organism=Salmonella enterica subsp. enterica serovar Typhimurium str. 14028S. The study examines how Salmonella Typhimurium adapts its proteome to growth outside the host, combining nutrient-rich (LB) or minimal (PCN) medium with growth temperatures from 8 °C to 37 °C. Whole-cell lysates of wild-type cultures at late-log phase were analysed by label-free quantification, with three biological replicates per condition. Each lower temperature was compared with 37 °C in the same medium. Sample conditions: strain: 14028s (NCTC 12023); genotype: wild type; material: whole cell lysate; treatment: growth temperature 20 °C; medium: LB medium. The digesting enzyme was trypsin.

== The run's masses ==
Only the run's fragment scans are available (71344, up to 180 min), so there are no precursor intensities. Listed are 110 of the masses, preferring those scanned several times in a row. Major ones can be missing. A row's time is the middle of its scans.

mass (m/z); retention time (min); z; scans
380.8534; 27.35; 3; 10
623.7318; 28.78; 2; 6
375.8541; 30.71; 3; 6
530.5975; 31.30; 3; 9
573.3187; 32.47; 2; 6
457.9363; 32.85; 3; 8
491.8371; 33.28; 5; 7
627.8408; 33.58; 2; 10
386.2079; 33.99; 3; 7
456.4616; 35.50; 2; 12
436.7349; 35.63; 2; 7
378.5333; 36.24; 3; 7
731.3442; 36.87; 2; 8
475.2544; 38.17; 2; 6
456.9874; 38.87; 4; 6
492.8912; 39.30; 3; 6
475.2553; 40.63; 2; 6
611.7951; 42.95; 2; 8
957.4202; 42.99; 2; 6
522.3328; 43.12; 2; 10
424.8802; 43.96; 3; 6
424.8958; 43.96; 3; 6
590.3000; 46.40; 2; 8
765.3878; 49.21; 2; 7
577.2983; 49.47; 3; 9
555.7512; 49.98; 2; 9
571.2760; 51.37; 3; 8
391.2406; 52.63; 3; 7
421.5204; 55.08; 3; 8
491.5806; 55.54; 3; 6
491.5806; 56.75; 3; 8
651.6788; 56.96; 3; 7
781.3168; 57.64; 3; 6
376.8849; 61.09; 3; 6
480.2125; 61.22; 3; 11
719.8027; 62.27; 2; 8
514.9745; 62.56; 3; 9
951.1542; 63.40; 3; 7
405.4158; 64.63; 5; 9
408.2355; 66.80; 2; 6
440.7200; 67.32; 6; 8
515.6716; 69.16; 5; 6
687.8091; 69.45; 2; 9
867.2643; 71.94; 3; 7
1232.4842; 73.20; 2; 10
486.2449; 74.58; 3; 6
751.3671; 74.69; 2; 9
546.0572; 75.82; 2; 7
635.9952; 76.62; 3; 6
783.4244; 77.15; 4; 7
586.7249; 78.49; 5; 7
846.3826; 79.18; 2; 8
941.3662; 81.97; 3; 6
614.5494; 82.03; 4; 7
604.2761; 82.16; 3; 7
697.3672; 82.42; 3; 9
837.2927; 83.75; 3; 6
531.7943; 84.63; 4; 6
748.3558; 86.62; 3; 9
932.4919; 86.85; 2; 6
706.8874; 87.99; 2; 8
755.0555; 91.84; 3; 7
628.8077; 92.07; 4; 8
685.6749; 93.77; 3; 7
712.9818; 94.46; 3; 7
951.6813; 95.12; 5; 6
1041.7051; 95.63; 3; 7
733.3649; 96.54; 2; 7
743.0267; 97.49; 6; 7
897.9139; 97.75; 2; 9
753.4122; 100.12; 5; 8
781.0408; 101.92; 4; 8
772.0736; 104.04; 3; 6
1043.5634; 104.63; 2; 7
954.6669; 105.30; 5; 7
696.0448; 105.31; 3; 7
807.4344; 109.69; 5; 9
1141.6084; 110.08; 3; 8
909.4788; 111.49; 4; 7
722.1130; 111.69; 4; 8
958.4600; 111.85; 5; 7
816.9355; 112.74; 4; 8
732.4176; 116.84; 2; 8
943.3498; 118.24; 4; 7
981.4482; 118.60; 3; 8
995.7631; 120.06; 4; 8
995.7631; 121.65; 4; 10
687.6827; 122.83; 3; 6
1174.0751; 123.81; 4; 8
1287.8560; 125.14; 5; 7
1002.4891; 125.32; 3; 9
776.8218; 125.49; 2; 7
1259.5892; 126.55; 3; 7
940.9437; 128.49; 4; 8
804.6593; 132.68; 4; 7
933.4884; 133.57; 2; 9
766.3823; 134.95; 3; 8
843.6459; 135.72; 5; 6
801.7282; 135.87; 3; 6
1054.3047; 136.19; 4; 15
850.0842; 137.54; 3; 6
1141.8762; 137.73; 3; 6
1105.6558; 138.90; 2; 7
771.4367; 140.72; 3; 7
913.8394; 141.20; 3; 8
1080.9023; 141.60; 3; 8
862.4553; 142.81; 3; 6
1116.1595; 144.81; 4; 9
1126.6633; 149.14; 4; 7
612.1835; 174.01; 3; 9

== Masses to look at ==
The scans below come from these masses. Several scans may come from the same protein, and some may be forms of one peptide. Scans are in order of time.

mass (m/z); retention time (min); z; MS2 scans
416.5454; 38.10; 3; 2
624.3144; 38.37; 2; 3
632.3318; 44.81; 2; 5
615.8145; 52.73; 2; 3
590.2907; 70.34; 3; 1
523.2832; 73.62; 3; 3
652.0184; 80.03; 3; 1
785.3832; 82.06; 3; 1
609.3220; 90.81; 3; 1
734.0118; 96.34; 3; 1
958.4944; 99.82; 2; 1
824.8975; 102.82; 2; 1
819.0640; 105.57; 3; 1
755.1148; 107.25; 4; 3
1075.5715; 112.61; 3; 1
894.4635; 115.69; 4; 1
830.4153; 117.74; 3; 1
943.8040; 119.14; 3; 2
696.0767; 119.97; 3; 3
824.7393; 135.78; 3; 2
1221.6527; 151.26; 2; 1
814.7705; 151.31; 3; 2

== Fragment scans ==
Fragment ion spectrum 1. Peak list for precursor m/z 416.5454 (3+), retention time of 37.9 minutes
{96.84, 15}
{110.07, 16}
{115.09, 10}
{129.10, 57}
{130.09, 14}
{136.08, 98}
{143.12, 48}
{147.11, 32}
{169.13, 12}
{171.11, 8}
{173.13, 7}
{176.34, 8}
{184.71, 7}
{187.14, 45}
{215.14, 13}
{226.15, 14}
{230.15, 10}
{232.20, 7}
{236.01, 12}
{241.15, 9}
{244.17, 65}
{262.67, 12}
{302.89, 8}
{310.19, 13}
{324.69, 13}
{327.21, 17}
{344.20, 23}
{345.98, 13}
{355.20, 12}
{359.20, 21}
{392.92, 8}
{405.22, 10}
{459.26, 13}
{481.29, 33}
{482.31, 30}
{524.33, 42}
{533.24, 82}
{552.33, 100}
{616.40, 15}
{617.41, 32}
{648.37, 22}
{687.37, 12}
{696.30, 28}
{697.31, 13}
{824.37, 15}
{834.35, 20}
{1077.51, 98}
First choice: GIRPGAYC[Carbamidomethyl]EPK, 99%
Marked peaks:
mz,ion
147.11,y(1)
244.17,y(2)
533.24,y(4)
696.30,y(5)
824.37,y(7)
1077.51,y(9)
171.11,b(2)
327.21,b(3)
481.29,b(5)
241.15,b(5)²⁺
552.33,b(6)
129.10,y(1)-H2O
130.09,y(1)-NH3
226.15,y(2)-H2O
355.20,y(3)-H2O
310.19,b(3)-NH3
143.12,a(2)
524.33,a(6)
136.08,imm Y

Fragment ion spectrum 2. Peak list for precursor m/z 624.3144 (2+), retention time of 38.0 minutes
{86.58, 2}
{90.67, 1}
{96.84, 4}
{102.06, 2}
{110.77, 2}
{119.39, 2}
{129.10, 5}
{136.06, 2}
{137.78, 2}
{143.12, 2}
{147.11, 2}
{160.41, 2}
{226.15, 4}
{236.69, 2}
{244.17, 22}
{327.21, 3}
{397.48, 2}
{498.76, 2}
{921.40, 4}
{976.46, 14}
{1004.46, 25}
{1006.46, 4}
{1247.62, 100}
Same neutral mass as scan 1, in a different charge state and at about the same time. Shared peaks include scan 1's b(3), y(1) and y(2).
First choice: GIRPGAYC[Carbamidomethyl]EPK, 90%
Marked peaks:
mz,ion
147.11,y(1)
244.17,y(2)
327.21,b(3)
1004.46,b(9)
129.10,y(1)-H2O
226.15,y(2)-H2O
143.12,a(2)
976.46,a(9)
1247.62,prec
102.06,imm E

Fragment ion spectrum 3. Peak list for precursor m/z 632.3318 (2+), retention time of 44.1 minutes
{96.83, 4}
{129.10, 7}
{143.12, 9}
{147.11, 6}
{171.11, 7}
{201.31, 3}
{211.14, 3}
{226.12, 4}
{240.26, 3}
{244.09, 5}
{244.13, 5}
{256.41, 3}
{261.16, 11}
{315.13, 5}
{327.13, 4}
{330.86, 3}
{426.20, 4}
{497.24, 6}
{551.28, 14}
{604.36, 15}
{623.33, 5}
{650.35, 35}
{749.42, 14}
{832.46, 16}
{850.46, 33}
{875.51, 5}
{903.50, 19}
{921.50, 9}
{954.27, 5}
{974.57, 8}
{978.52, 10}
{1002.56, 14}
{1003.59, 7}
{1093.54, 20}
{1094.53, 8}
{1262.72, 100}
First choice: VADGATVVSTSTR, 99%
Marked peaks:
mz,ion
551.28,y(5)
650.35,y(6)
749.42,y(7)
850.46,y(8)
921.50,y(9)
978.52,y(10)
1093.54,y(11)
171.11,b(2)
903.50,y(9)-H2O
497.24,b(6)-H2O
143.12,a(2)
244.09,ADG internal
315.13,ADGA internal

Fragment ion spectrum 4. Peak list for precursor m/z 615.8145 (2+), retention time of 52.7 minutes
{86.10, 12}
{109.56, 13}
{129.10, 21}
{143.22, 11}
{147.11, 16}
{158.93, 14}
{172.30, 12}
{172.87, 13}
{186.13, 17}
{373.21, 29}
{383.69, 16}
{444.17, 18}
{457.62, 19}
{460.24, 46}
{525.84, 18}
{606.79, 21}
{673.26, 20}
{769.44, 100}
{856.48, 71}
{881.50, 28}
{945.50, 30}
First choice: GDTTSPLVSPEK, 90%
Marked peaks:
mz,ion
147.11,y(1)
373.21,y(3)
460.24,y(4)
769.44,y(7)
856.48,y(8)
129.10,y(1)-H2O
444.17,b(5)-H2O
86.10,imm L/I

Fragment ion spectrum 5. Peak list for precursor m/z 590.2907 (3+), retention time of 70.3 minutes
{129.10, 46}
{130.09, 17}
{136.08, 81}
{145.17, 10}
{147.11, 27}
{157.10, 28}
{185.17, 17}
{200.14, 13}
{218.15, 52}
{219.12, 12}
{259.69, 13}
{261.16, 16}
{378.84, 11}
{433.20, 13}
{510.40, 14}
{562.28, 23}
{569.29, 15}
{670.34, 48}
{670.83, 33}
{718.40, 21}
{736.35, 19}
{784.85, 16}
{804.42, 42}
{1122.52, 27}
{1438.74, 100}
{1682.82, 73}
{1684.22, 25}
First choice: unidentified

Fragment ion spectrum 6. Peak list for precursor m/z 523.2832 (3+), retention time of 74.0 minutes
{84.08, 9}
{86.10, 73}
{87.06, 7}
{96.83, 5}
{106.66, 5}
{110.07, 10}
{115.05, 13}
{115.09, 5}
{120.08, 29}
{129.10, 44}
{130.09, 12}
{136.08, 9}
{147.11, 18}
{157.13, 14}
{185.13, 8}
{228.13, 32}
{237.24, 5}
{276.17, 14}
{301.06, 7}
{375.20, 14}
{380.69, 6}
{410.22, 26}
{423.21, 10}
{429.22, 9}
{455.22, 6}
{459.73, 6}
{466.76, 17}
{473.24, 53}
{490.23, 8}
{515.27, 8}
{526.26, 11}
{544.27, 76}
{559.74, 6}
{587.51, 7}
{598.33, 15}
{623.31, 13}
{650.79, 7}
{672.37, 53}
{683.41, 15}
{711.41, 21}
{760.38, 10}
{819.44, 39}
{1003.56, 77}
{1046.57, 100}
First choice: AREALGLPHSDVFR, 60% or something unlisted, 40%
Marked peaks:
mz,ion
623.31,y(5)
760.38,y(6)
380.69,y(6)²⁺
429.22,y(7)²⁺
598.33,b(6)
711.41,b(7)
410.22,b(4)-H2O
86.10,imm L/I
110.07,imm H
120.08,imm F

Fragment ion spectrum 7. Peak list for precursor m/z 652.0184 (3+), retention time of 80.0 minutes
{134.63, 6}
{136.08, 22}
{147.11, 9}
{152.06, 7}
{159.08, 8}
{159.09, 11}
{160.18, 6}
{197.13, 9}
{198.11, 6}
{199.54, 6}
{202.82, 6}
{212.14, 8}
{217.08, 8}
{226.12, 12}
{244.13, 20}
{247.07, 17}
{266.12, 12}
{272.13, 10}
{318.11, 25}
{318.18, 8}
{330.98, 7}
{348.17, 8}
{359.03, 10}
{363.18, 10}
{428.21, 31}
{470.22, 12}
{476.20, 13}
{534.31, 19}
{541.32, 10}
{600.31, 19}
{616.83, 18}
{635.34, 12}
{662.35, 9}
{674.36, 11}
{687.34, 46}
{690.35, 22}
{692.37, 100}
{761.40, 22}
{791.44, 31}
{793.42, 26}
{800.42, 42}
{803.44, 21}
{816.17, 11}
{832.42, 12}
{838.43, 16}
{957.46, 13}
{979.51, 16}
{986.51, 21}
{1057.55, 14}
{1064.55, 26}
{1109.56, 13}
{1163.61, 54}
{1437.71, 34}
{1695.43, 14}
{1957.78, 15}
First choice: KGYPLAYVGDVVGTGSSRK, 90%
Marked peaks:
mz,ion
147.11,y(1)
635.34,y(6)
318.18,y(6)²⁺
692.37,y(7)
791.44,y(8)
803.44,y(16)²⁺
793.42,b(7)
1064.55,b(10)
1163.61,b(11)
674.36,y(7)-H2O
272.13,VGD internal
136.08,imm Y

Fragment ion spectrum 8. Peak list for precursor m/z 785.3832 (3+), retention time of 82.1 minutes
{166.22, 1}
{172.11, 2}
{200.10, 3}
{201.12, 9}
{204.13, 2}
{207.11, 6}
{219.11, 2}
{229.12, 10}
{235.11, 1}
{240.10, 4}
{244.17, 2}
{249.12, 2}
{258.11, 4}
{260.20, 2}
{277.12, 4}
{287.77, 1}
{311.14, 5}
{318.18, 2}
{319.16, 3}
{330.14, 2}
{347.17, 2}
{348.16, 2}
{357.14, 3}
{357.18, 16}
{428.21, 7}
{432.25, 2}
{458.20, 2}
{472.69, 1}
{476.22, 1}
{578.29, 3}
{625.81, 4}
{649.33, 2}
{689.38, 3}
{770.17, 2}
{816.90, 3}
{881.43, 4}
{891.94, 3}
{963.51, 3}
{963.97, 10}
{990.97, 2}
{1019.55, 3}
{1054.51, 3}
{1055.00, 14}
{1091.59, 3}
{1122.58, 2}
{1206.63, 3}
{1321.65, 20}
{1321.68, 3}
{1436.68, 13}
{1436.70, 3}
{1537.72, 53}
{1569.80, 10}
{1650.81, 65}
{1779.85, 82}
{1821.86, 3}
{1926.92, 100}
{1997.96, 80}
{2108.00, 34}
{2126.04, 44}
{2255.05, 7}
First choice: VEQAFELTDASAERSAAGC[Carbamidomethyl]TIK, 99%
Marked peaks:
mz,ion
260.20,y(2)
578.29,y(5)
649.33,y(6)
963.51,y(9)
625.81,y(12)²⁺
1321.65,y(13)
1436.68,y(14)
1537.72,y(15)
1650.81,y(16)
1779.85,y(17)
1926.92,y(18)
963.97,y(18)²⁺
1997.96,y(19)
2126.04,y(20)
2255.05,y(21)
229.12,b(2)
357.18,b(3)
428.21,b(4)
816.90,y(16)-H2O²⁺
881.43,y(17)-H2O²⁺
990.97,y(19)-NH3²⁺
2108.00,y(20)-H2O
1054.51,y(20)-H2O²⁺
1055.00,y(20)-NH3²⁺
201.12,a(2)
172.11,QA-CO internal
200.10,QA internal
219.11,AF internal
240.10,EQ-H2O internal
249.12,FE-CO internal
258.11,EQ internal
277.12,FE internal
347.17,QAF internal

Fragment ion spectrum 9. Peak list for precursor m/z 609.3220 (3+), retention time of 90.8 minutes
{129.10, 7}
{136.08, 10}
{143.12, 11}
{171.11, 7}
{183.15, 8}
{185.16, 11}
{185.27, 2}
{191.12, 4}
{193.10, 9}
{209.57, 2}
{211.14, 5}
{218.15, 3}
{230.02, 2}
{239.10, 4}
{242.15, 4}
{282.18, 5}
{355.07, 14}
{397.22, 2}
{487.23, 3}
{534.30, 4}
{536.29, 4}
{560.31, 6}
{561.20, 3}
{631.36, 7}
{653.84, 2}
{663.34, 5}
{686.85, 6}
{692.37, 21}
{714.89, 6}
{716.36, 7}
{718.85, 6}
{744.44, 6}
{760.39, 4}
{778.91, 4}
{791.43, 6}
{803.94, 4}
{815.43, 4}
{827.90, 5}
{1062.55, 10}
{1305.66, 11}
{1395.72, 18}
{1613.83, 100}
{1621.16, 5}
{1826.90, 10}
First choice: GYPLAYVGDVVGTGSSRK, 90%
Marked peaks:
mz,ion
534.30,y(5)
692.37,y(7)
791.43,y(8)
1062.55,y(11)
1395.72,y(14)
129.10,y(1)-H2O
653.84,y(13)-H2O²⁺
193.10,a(2)
282.18,PLA internal
136.08,imm Y

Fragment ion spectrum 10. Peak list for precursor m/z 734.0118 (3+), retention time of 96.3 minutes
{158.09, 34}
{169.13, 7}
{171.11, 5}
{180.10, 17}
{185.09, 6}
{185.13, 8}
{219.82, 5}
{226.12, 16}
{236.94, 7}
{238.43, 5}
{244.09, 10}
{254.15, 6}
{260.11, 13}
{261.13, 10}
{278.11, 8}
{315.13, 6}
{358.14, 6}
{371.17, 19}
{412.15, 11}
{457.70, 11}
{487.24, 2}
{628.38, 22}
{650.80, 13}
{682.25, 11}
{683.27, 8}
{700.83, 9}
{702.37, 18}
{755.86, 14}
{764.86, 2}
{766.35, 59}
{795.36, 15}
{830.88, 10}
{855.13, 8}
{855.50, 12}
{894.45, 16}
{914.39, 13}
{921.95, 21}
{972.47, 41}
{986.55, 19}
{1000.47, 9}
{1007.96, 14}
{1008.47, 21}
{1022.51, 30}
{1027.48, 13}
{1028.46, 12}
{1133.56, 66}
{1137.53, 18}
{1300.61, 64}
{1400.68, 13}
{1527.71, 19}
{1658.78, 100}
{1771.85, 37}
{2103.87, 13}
First choice: NAGDAIMQVYDGAKPMEYAR, 99%
Marked peaks:
mz,ion
766.35,y(6)
894.45,y(7)
1022.51,y(9)
1137.53,y(10)
1300.61,y(11)
650.80,y(11)²⁺
1527.71,y(13)
1658.78,y(14)
1771.85,y(15)
921.95,y(16)²⁺
1007.96,y(18)²⁺
358.14,b(4)
755.86,y(13)-NH3²⁺
412.15,b(5)-NH3
158.09,a(2)
185.13,AI internal
244.09,AGD internal
260.11,MQ internal
315.13,AGDA internal

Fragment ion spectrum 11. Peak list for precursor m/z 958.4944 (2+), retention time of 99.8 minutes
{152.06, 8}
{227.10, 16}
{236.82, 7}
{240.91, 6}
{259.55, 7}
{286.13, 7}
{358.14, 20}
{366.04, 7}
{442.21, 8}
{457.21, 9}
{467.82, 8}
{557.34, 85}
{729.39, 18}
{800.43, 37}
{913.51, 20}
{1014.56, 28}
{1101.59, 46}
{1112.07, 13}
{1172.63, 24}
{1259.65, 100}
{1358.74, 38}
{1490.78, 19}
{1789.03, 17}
First choice: LSPEMVSASTLAGDPITAR, 99%
Marked peaks:
mz,ion
557.34,y(5)
729.39,y(7)
800.43,y(8)
913.51,y(9)
1014.56,y(10)
1101.59,y(11)
1172.63,y(12)
1259.65,y(13)
1358.74,y(14)
227.10,PE internal
358.14,PEM internal
457.21,PEMV internal

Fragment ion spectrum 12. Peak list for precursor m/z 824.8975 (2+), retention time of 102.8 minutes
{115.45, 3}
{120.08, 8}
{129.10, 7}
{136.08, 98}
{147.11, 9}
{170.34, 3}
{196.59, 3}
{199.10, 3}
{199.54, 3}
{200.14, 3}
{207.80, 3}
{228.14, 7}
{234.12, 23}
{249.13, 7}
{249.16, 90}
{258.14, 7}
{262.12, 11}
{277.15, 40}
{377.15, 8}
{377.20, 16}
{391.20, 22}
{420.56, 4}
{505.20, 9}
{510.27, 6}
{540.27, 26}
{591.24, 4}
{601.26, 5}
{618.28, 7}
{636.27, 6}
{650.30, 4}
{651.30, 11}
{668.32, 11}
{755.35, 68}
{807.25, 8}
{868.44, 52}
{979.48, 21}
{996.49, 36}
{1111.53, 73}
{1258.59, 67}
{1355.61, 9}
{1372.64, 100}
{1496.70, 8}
First choice: YLNFDQLSQYTEK, 99%
Marked peaks:
mz,ion
147.11,y(1)
377.20,y(3)
540.27,y(4)
668.32,y(5)
755.35,y(6)
868.44,y(7)
996.49,y(8)
1111.53,y(9)
1258.59,y(10)
1372.64,y(11)
277.15,b(2)
391.20,b(3)
129.10,y(1)-H2O
258.14,y(2)-H2O
651.30,y(5)-NH3
979.48,y(8)-NH3
636.27,b(5)-NH3
1355.61,b(11)-H2O
249.16,a(2)
200.14,LN-CO internal
228.14,LN internal
234.12,NF-CO internal
262.12,NF internal
377.15,NFD internal
505.20,NFDQ internal
120.08,imm F
136.08,imm Y

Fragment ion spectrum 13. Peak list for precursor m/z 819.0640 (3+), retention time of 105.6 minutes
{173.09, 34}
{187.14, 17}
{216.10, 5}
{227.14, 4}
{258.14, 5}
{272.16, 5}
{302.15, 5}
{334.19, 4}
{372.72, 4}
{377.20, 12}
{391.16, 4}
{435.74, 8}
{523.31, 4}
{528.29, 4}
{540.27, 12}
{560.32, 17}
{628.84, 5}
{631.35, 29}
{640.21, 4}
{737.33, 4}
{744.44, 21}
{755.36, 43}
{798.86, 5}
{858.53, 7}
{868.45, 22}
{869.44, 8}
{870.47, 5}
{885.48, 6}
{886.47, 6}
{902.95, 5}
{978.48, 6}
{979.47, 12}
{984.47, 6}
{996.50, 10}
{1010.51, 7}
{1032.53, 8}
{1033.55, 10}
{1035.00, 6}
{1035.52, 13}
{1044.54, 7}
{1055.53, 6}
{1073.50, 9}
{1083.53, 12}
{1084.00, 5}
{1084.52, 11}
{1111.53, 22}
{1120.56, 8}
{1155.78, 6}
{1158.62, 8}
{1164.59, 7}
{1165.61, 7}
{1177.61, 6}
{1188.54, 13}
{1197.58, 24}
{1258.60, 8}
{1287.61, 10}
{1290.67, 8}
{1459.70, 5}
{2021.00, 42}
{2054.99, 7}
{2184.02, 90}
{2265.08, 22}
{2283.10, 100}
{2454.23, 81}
Relative to scan 12, the neutral mass is about 806.39 Da heavier. Shared peaks include that scan's y(3), y(4), y(6), y(7), y(8), y(9) and y(10). Shifted by that mass: scan 12's b(2) to 1083.53 (b(9) here), b(3) to 1197.58 (b(10) here).
First choice: TAVDTYRYLNFDQLSQYTEK, 99%
Marked peaks:
mz,ion
377.20,y(3)
540.27,y(4)
755.36,y(6)
868.45,y(7)
996.50,y(8)
1111.53,y(9)
1258.60,y(10)
902.95,y(14)²⁺
984.47,y(15)²⁺
1035.00,y(16)²⁺
2184.02,y(17)
2283.10,y(18)
173.09,b(2)
272.16,b(3)
1083.53,b(9)
1197.58,b(10)
1459.70,b(12)
258.14,y(2)-H2O
737.33,y(6)-H2O
978.48,y(8)-H2O
979.47,y(8)-NH3
1084.00,y(17)-NH3²⁺
2265.08,y(18)-H2O
216.10,SQ internal
391.16,FDQ internal
Likely co-fragmented peptide: TLESGRAVAFMMDDALLAGERAK (3+), giving y(5) 560.32, y(6) 631.35, y(7) 744.44, b(9) 885.48, y(11) 1158.62

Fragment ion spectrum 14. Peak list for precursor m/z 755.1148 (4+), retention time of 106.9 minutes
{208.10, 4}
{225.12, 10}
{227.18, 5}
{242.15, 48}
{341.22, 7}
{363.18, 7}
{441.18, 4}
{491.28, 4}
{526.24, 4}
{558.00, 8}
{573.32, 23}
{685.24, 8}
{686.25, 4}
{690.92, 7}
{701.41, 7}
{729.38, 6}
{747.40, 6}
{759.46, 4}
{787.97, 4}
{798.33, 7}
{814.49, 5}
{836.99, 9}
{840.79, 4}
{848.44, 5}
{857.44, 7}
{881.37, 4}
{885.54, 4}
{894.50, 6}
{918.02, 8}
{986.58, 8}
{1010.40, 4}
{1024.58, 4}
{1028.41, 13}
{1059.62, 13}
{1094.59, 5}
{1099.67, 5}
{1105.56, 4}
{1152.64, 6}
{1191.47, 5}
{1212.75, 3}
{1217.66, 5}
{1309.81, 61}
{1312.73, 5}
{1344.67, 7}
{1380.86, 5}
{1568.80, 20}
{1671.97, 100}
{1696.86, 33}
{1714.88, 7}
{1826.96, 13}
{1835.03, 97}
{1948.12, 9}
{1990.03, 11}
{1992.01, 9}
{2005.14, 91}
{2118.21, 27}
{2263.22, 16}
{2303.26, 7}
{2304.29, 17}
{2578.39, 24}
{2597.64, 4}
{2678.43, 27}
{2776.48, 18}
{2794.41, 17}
First choice: SHTDDELTEYLQQLGEHQTTSIGSSLK, 90%
Marked peaks:
mz,ion
491.28,y(5)
1344.67,y(13)
729.38,y(14)²⁺
857.44,y(16)²⁺
1826.96,y(17)
1990.03,y(18)
685.24,b(6)
798.33,b(7)
1028.41,b(9)
1191.47,b(10)
1568.80,y(15)-NH3
1696.86,y(16)-NH3
848.44,y(16)-H2O²⁺
881.37,b(8)-H2O
441.18,b(8)-H2O²⁺
1010.40,b(9)-H2O
Likely co-fragmented peptide: IQVTGSEGELGIYPGHAPLLTAIKPGMIR (4+), giving b(2) 242.15, b(3) 341.22, y(5) 573.32, y(6) 701.41, y(7) 814.49, y(9) 986.58, y(11) 1212.75, y(12) 1309.81, y(16) 1671.97, y(17) 1835.03, y(18) 1948.12, y(19) 2005.14, y(22) 2304.29, y(26) 2678.43

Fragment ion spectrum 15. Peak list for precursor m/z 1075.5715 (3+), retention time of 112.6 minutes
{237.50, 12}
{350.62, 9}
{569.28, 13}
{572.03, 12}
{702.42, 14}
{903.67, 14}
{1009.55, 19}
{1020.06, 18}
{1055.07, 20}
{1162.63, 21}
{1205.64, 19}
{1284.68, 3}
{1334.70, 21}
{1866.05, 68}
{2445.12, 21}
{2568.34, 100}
First choice: LSPEMVSASTLAGDPITARLTAAPGN[Deamidated]GASIGGLK, 55% or something unlisted, 45%
Marked peaks:
mz,ion
702.42,y(8)
1866.05,y(20)
1055.07,y(23)²⁺
1205.64,y(26)²⁺
2568.34,y(28)
1284.68,y(28)²⁺

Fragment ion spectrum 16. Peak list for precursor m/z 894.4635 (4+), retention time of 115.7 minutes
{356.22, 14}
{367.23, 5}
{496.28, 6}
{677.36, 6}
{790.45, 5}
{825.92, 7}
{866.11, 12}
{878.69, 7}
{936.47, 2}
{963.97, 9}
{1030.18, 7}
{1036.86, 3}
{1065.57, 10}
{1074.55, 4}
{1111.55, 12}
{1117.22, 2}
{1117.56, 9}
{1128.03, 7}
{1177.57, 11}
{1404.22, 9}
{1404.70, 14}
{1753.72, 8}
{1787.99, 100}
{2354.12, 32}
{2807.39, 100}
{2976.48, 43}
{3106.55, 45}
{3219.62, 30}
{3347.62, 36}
First choice: ILEIEGLPDLKVEQAFELTDASAERSAAGC[Carbamidomethyl]TIK, 60% or something unlisted, 40%
Marked peaks:
mz,ion
825.92,y(16)²⁺
963.97,y(18)²⁺
1128.03,y(21)²⁺
2354.12,y(22)
1177.57,y(22)²⁺
2807.39,y(26)
1404.22,y(26)²⁺
936.47,y(26)³⁺
3106.55,y(29)
3219.62,y(30)
356.22,b(3)
1074.55,y(10)-H2O

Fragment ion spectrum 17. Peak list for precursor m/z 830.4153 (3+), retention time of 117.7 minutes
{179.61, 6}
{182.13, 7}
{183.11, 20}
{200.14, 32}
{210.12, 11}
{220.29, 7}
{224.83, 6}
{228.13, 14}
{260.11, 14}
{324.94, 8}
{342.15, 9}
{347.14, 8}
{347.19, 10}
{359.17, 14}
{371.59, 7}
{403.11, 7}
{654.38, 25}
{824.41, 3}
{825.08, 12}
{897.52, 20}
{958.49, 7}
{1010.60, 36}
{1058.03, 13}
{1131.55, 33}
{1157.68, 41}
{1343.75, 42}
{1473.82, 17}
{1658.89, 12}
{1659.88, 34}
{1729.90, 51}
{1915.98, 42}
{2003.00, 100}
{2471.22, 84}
First choice: QVMQSWADAEWFLSRPPLAEK, 99%
Marked peaks:
mz,ion
347.19,y(3)
654.38,y(6)
897.52,y(8)
1010.60,y(9)
1157.68,y(10)
1343.75,y(11)
1729.90,y(15)
1915.98,y(16)
958.49,y(16)²⁺
2003.00,y(17)
1131.55,y(19)²⁺
228.13,b(2)
359.17,b(3)
210.12,b(2)-H2O
342.15,b(3)-NH3
200.14,a(2)
824.41,prec-H2O³⁺
260.11,MQ internal
347.14,MQS internal

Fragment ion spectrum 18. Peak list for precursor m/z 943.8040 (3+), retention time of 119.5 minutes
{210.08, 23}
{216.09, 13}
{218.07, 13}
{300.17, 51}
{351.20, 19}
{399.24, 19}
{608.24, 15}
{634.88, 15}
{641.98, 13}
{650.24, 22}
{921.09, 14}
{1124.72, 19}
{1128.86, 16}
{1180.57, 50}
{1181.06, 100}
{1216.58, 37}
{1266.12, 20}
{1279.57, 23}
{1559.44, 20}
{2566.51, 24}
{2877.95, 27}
First choice: LWVAPPTRMDAAQLTEEGYYSVFGK, 60% or something unlisted, 40%
Marked peaks:
mz,ion
351.20,y(3)
1180.57,y(21)²⁺
300.17,b(2)
399.24,b(3)
1181.06,y(21)²⁺ M+1

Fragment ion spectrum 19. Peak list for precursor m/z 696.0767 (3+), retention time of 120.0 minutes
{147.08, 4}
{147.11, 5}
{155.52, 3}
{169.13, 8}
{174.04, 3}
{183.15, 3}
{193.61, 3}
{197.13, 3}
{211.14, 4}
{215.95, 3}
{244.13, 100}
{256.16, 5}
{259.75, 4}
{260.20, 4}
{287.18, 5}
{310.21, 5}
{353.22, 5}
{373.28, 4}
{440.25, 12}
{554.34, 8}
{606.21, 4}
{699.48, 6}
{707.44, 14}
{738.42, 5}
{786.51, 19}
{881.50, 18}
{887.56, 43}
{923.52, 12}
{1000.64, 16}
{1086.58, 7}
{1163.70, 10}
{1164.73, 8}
First choice: LNKEPIVEYLTSNIVLLK, 90%
Marked peaks:
mz,ion
147.11,y(1)
260.20,y(2)
373.28,y(3)
699.48,y(6)
786.51,y(7)
887.56,y(8)
1000.64,y(9)
1163.70,y(10)
923.52,b(8)
1086.58,b(9)
310.21,PIV internal

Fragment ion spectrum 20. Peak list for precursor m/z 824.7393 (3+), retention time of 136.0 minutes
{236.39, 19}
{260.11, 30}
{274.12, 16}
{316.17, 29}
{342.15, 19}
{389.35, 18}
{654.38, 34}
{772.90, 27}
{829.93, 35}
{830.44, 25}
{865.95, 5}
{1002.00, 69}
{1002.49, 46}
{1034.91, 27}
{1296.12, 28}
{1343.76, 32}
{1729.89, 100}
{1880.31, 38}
Relative to scan 17, the neutral mass is about 17.03 Da lighter. Shared peaks include that scan's y(6), y(11) and y(15). Shifted by that mass: scan 17's b(3) to 342.15.
First choice: [Gln->pyro-Glu]-QVMQSWADAEWFLSRPPLAEK, 90%
Marked peaks:
mz,ion
654.38,y(6)
1343.76,y(11)
829.93,y(14)²⁺
1729.89,y(15)
1002.00,y(17)²⁺
342.15,b(3)
260.11,MQ internal
274.12,SW internal

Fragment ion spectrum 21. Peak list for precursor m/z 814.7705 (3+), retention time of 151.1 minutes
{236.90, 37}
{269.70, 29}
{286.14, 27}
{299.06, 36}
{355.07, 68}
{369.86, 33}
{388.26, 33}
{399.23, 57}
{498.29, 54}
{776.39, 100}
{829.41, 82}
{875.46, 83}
First choice: AVDLVQPFVEGLADIVDMAAIQK, 90%
Marked peaks:
mz,ion
388.26,y(3)
776.39,y(7)
875.46,y(8)
286.14,b(3)
399.23,b(4)
498.29,b(5)

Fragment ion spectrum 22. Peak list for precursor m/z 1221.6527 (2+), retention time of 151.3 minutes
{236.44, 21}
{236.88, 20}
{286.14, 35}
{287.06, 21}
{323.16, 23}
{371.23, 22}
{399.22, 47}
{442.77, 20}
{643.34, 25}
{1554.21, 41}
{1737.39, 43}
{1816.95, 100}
First choice: AVDLVQPFVEGLADIVDMAAIQK, 60% or something unlisted, 40%
Marked peaks:
mz,ion
1816.95,y(17)
286.14,b(3)
399.22,b(4)
371.23,y(3)-NH3
643.34,PFVEGL internal

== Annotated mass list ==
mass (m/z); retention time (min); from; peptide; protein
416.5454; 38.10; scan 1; GIRPGAYC[Carbamidomethyl]EPK; acnB
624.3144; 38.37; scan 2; GIRPGAYC[Carbamidomethyl]EPK; acnB
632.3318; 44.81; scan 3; VADGATVVSTSTR; acnB
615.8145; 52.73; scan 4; GDTTSPLVSPEK; acnB
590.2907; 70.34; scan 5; unassigned; -
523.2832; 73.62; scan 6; AREALGLPHSDVFR (uncertain); acnB, if the peptide is right
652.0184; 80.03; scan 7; KGYPLAYVGDVVGTGSSRK; acnB
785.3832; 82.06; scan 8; VEQAFELTDASAERSAAGC[Carbamidomethyl]TIK; acnB
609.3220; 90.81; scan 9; GYPLAYVGDVVGTGSSRK; acnB
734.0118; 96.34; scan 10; NAGDAIMQVYDGAKPMEYAR; cysQ
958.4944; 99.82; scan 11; LSPEMVSASTLAGDPITAR; pgm
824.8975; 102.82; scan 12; YLNFDQLSQYTEK; acnB
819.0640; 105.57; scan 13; TAVDTYRYLNFDQLSQYTEK; acnB
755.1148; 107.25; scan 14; SHTDDELTEYLQQLGEHQTTSIGSSLK; cysQ
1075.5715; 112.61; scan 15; LSPEMVSASTLAGDPITARLTAAPGN[Deamidated]GASIGGLK (uncertain); pgm, if the peptide is right
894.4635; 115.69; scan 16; ILEIEGLPDLKVEQAFELTDASAERSAAGC[Carbamidomethyl]TIK (uncertain); acnB, if the peptide is right
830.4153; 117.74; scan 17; QVMQSWADAEWFLSRPPLAEK; acnB
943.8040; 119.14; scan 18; LWVAPPTRMDAAQLTEEGYYSVFGK (uncertain); acnB, if the peptide is right
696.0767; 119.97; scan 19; LNKEPIVEYLTSNIVLLK; acnB
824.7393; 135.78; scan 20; [Gln->pyro-Glu]-QVMQSWADAEWFLSRPPLAEK; acnB
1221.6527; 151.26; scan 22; AVDLVQPFVEGLADIVDMAAIQK (uncertain); pgm, if the peptide is right
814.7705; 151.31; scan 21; AVDLVQPFVEGLADIVDMAAIQK; pgm

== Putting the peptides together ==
- Scans 1, 2, 3, 4, 7, 8, 9, 12, 13, 17, 19 and 20: 10 peptides of Aconitate hydratase B (acnB, Q8ZRS8). These scans cover residues 74-85, 145-165, 229-247, 397-407, 589-628, 779-791 and 836-855 of its 865 residues. Scans 6, 16 and 18 may belong here too.
- Scans 10 and 14: 2 peptides of 3'(2'),5'-bisphosphate nucleotidase CysQ (cysQ, P26264). These scans cover residues 11-30 and 157-183 of its 246 residues.
- Scans 11 and 21: 2 peptides of Phosphoglucomutase (pgm, A0A0F6AYJ7). These scans cover residues 204-226 and 463-481 of its 546 residues. Scans 15 and 22 may belong here too.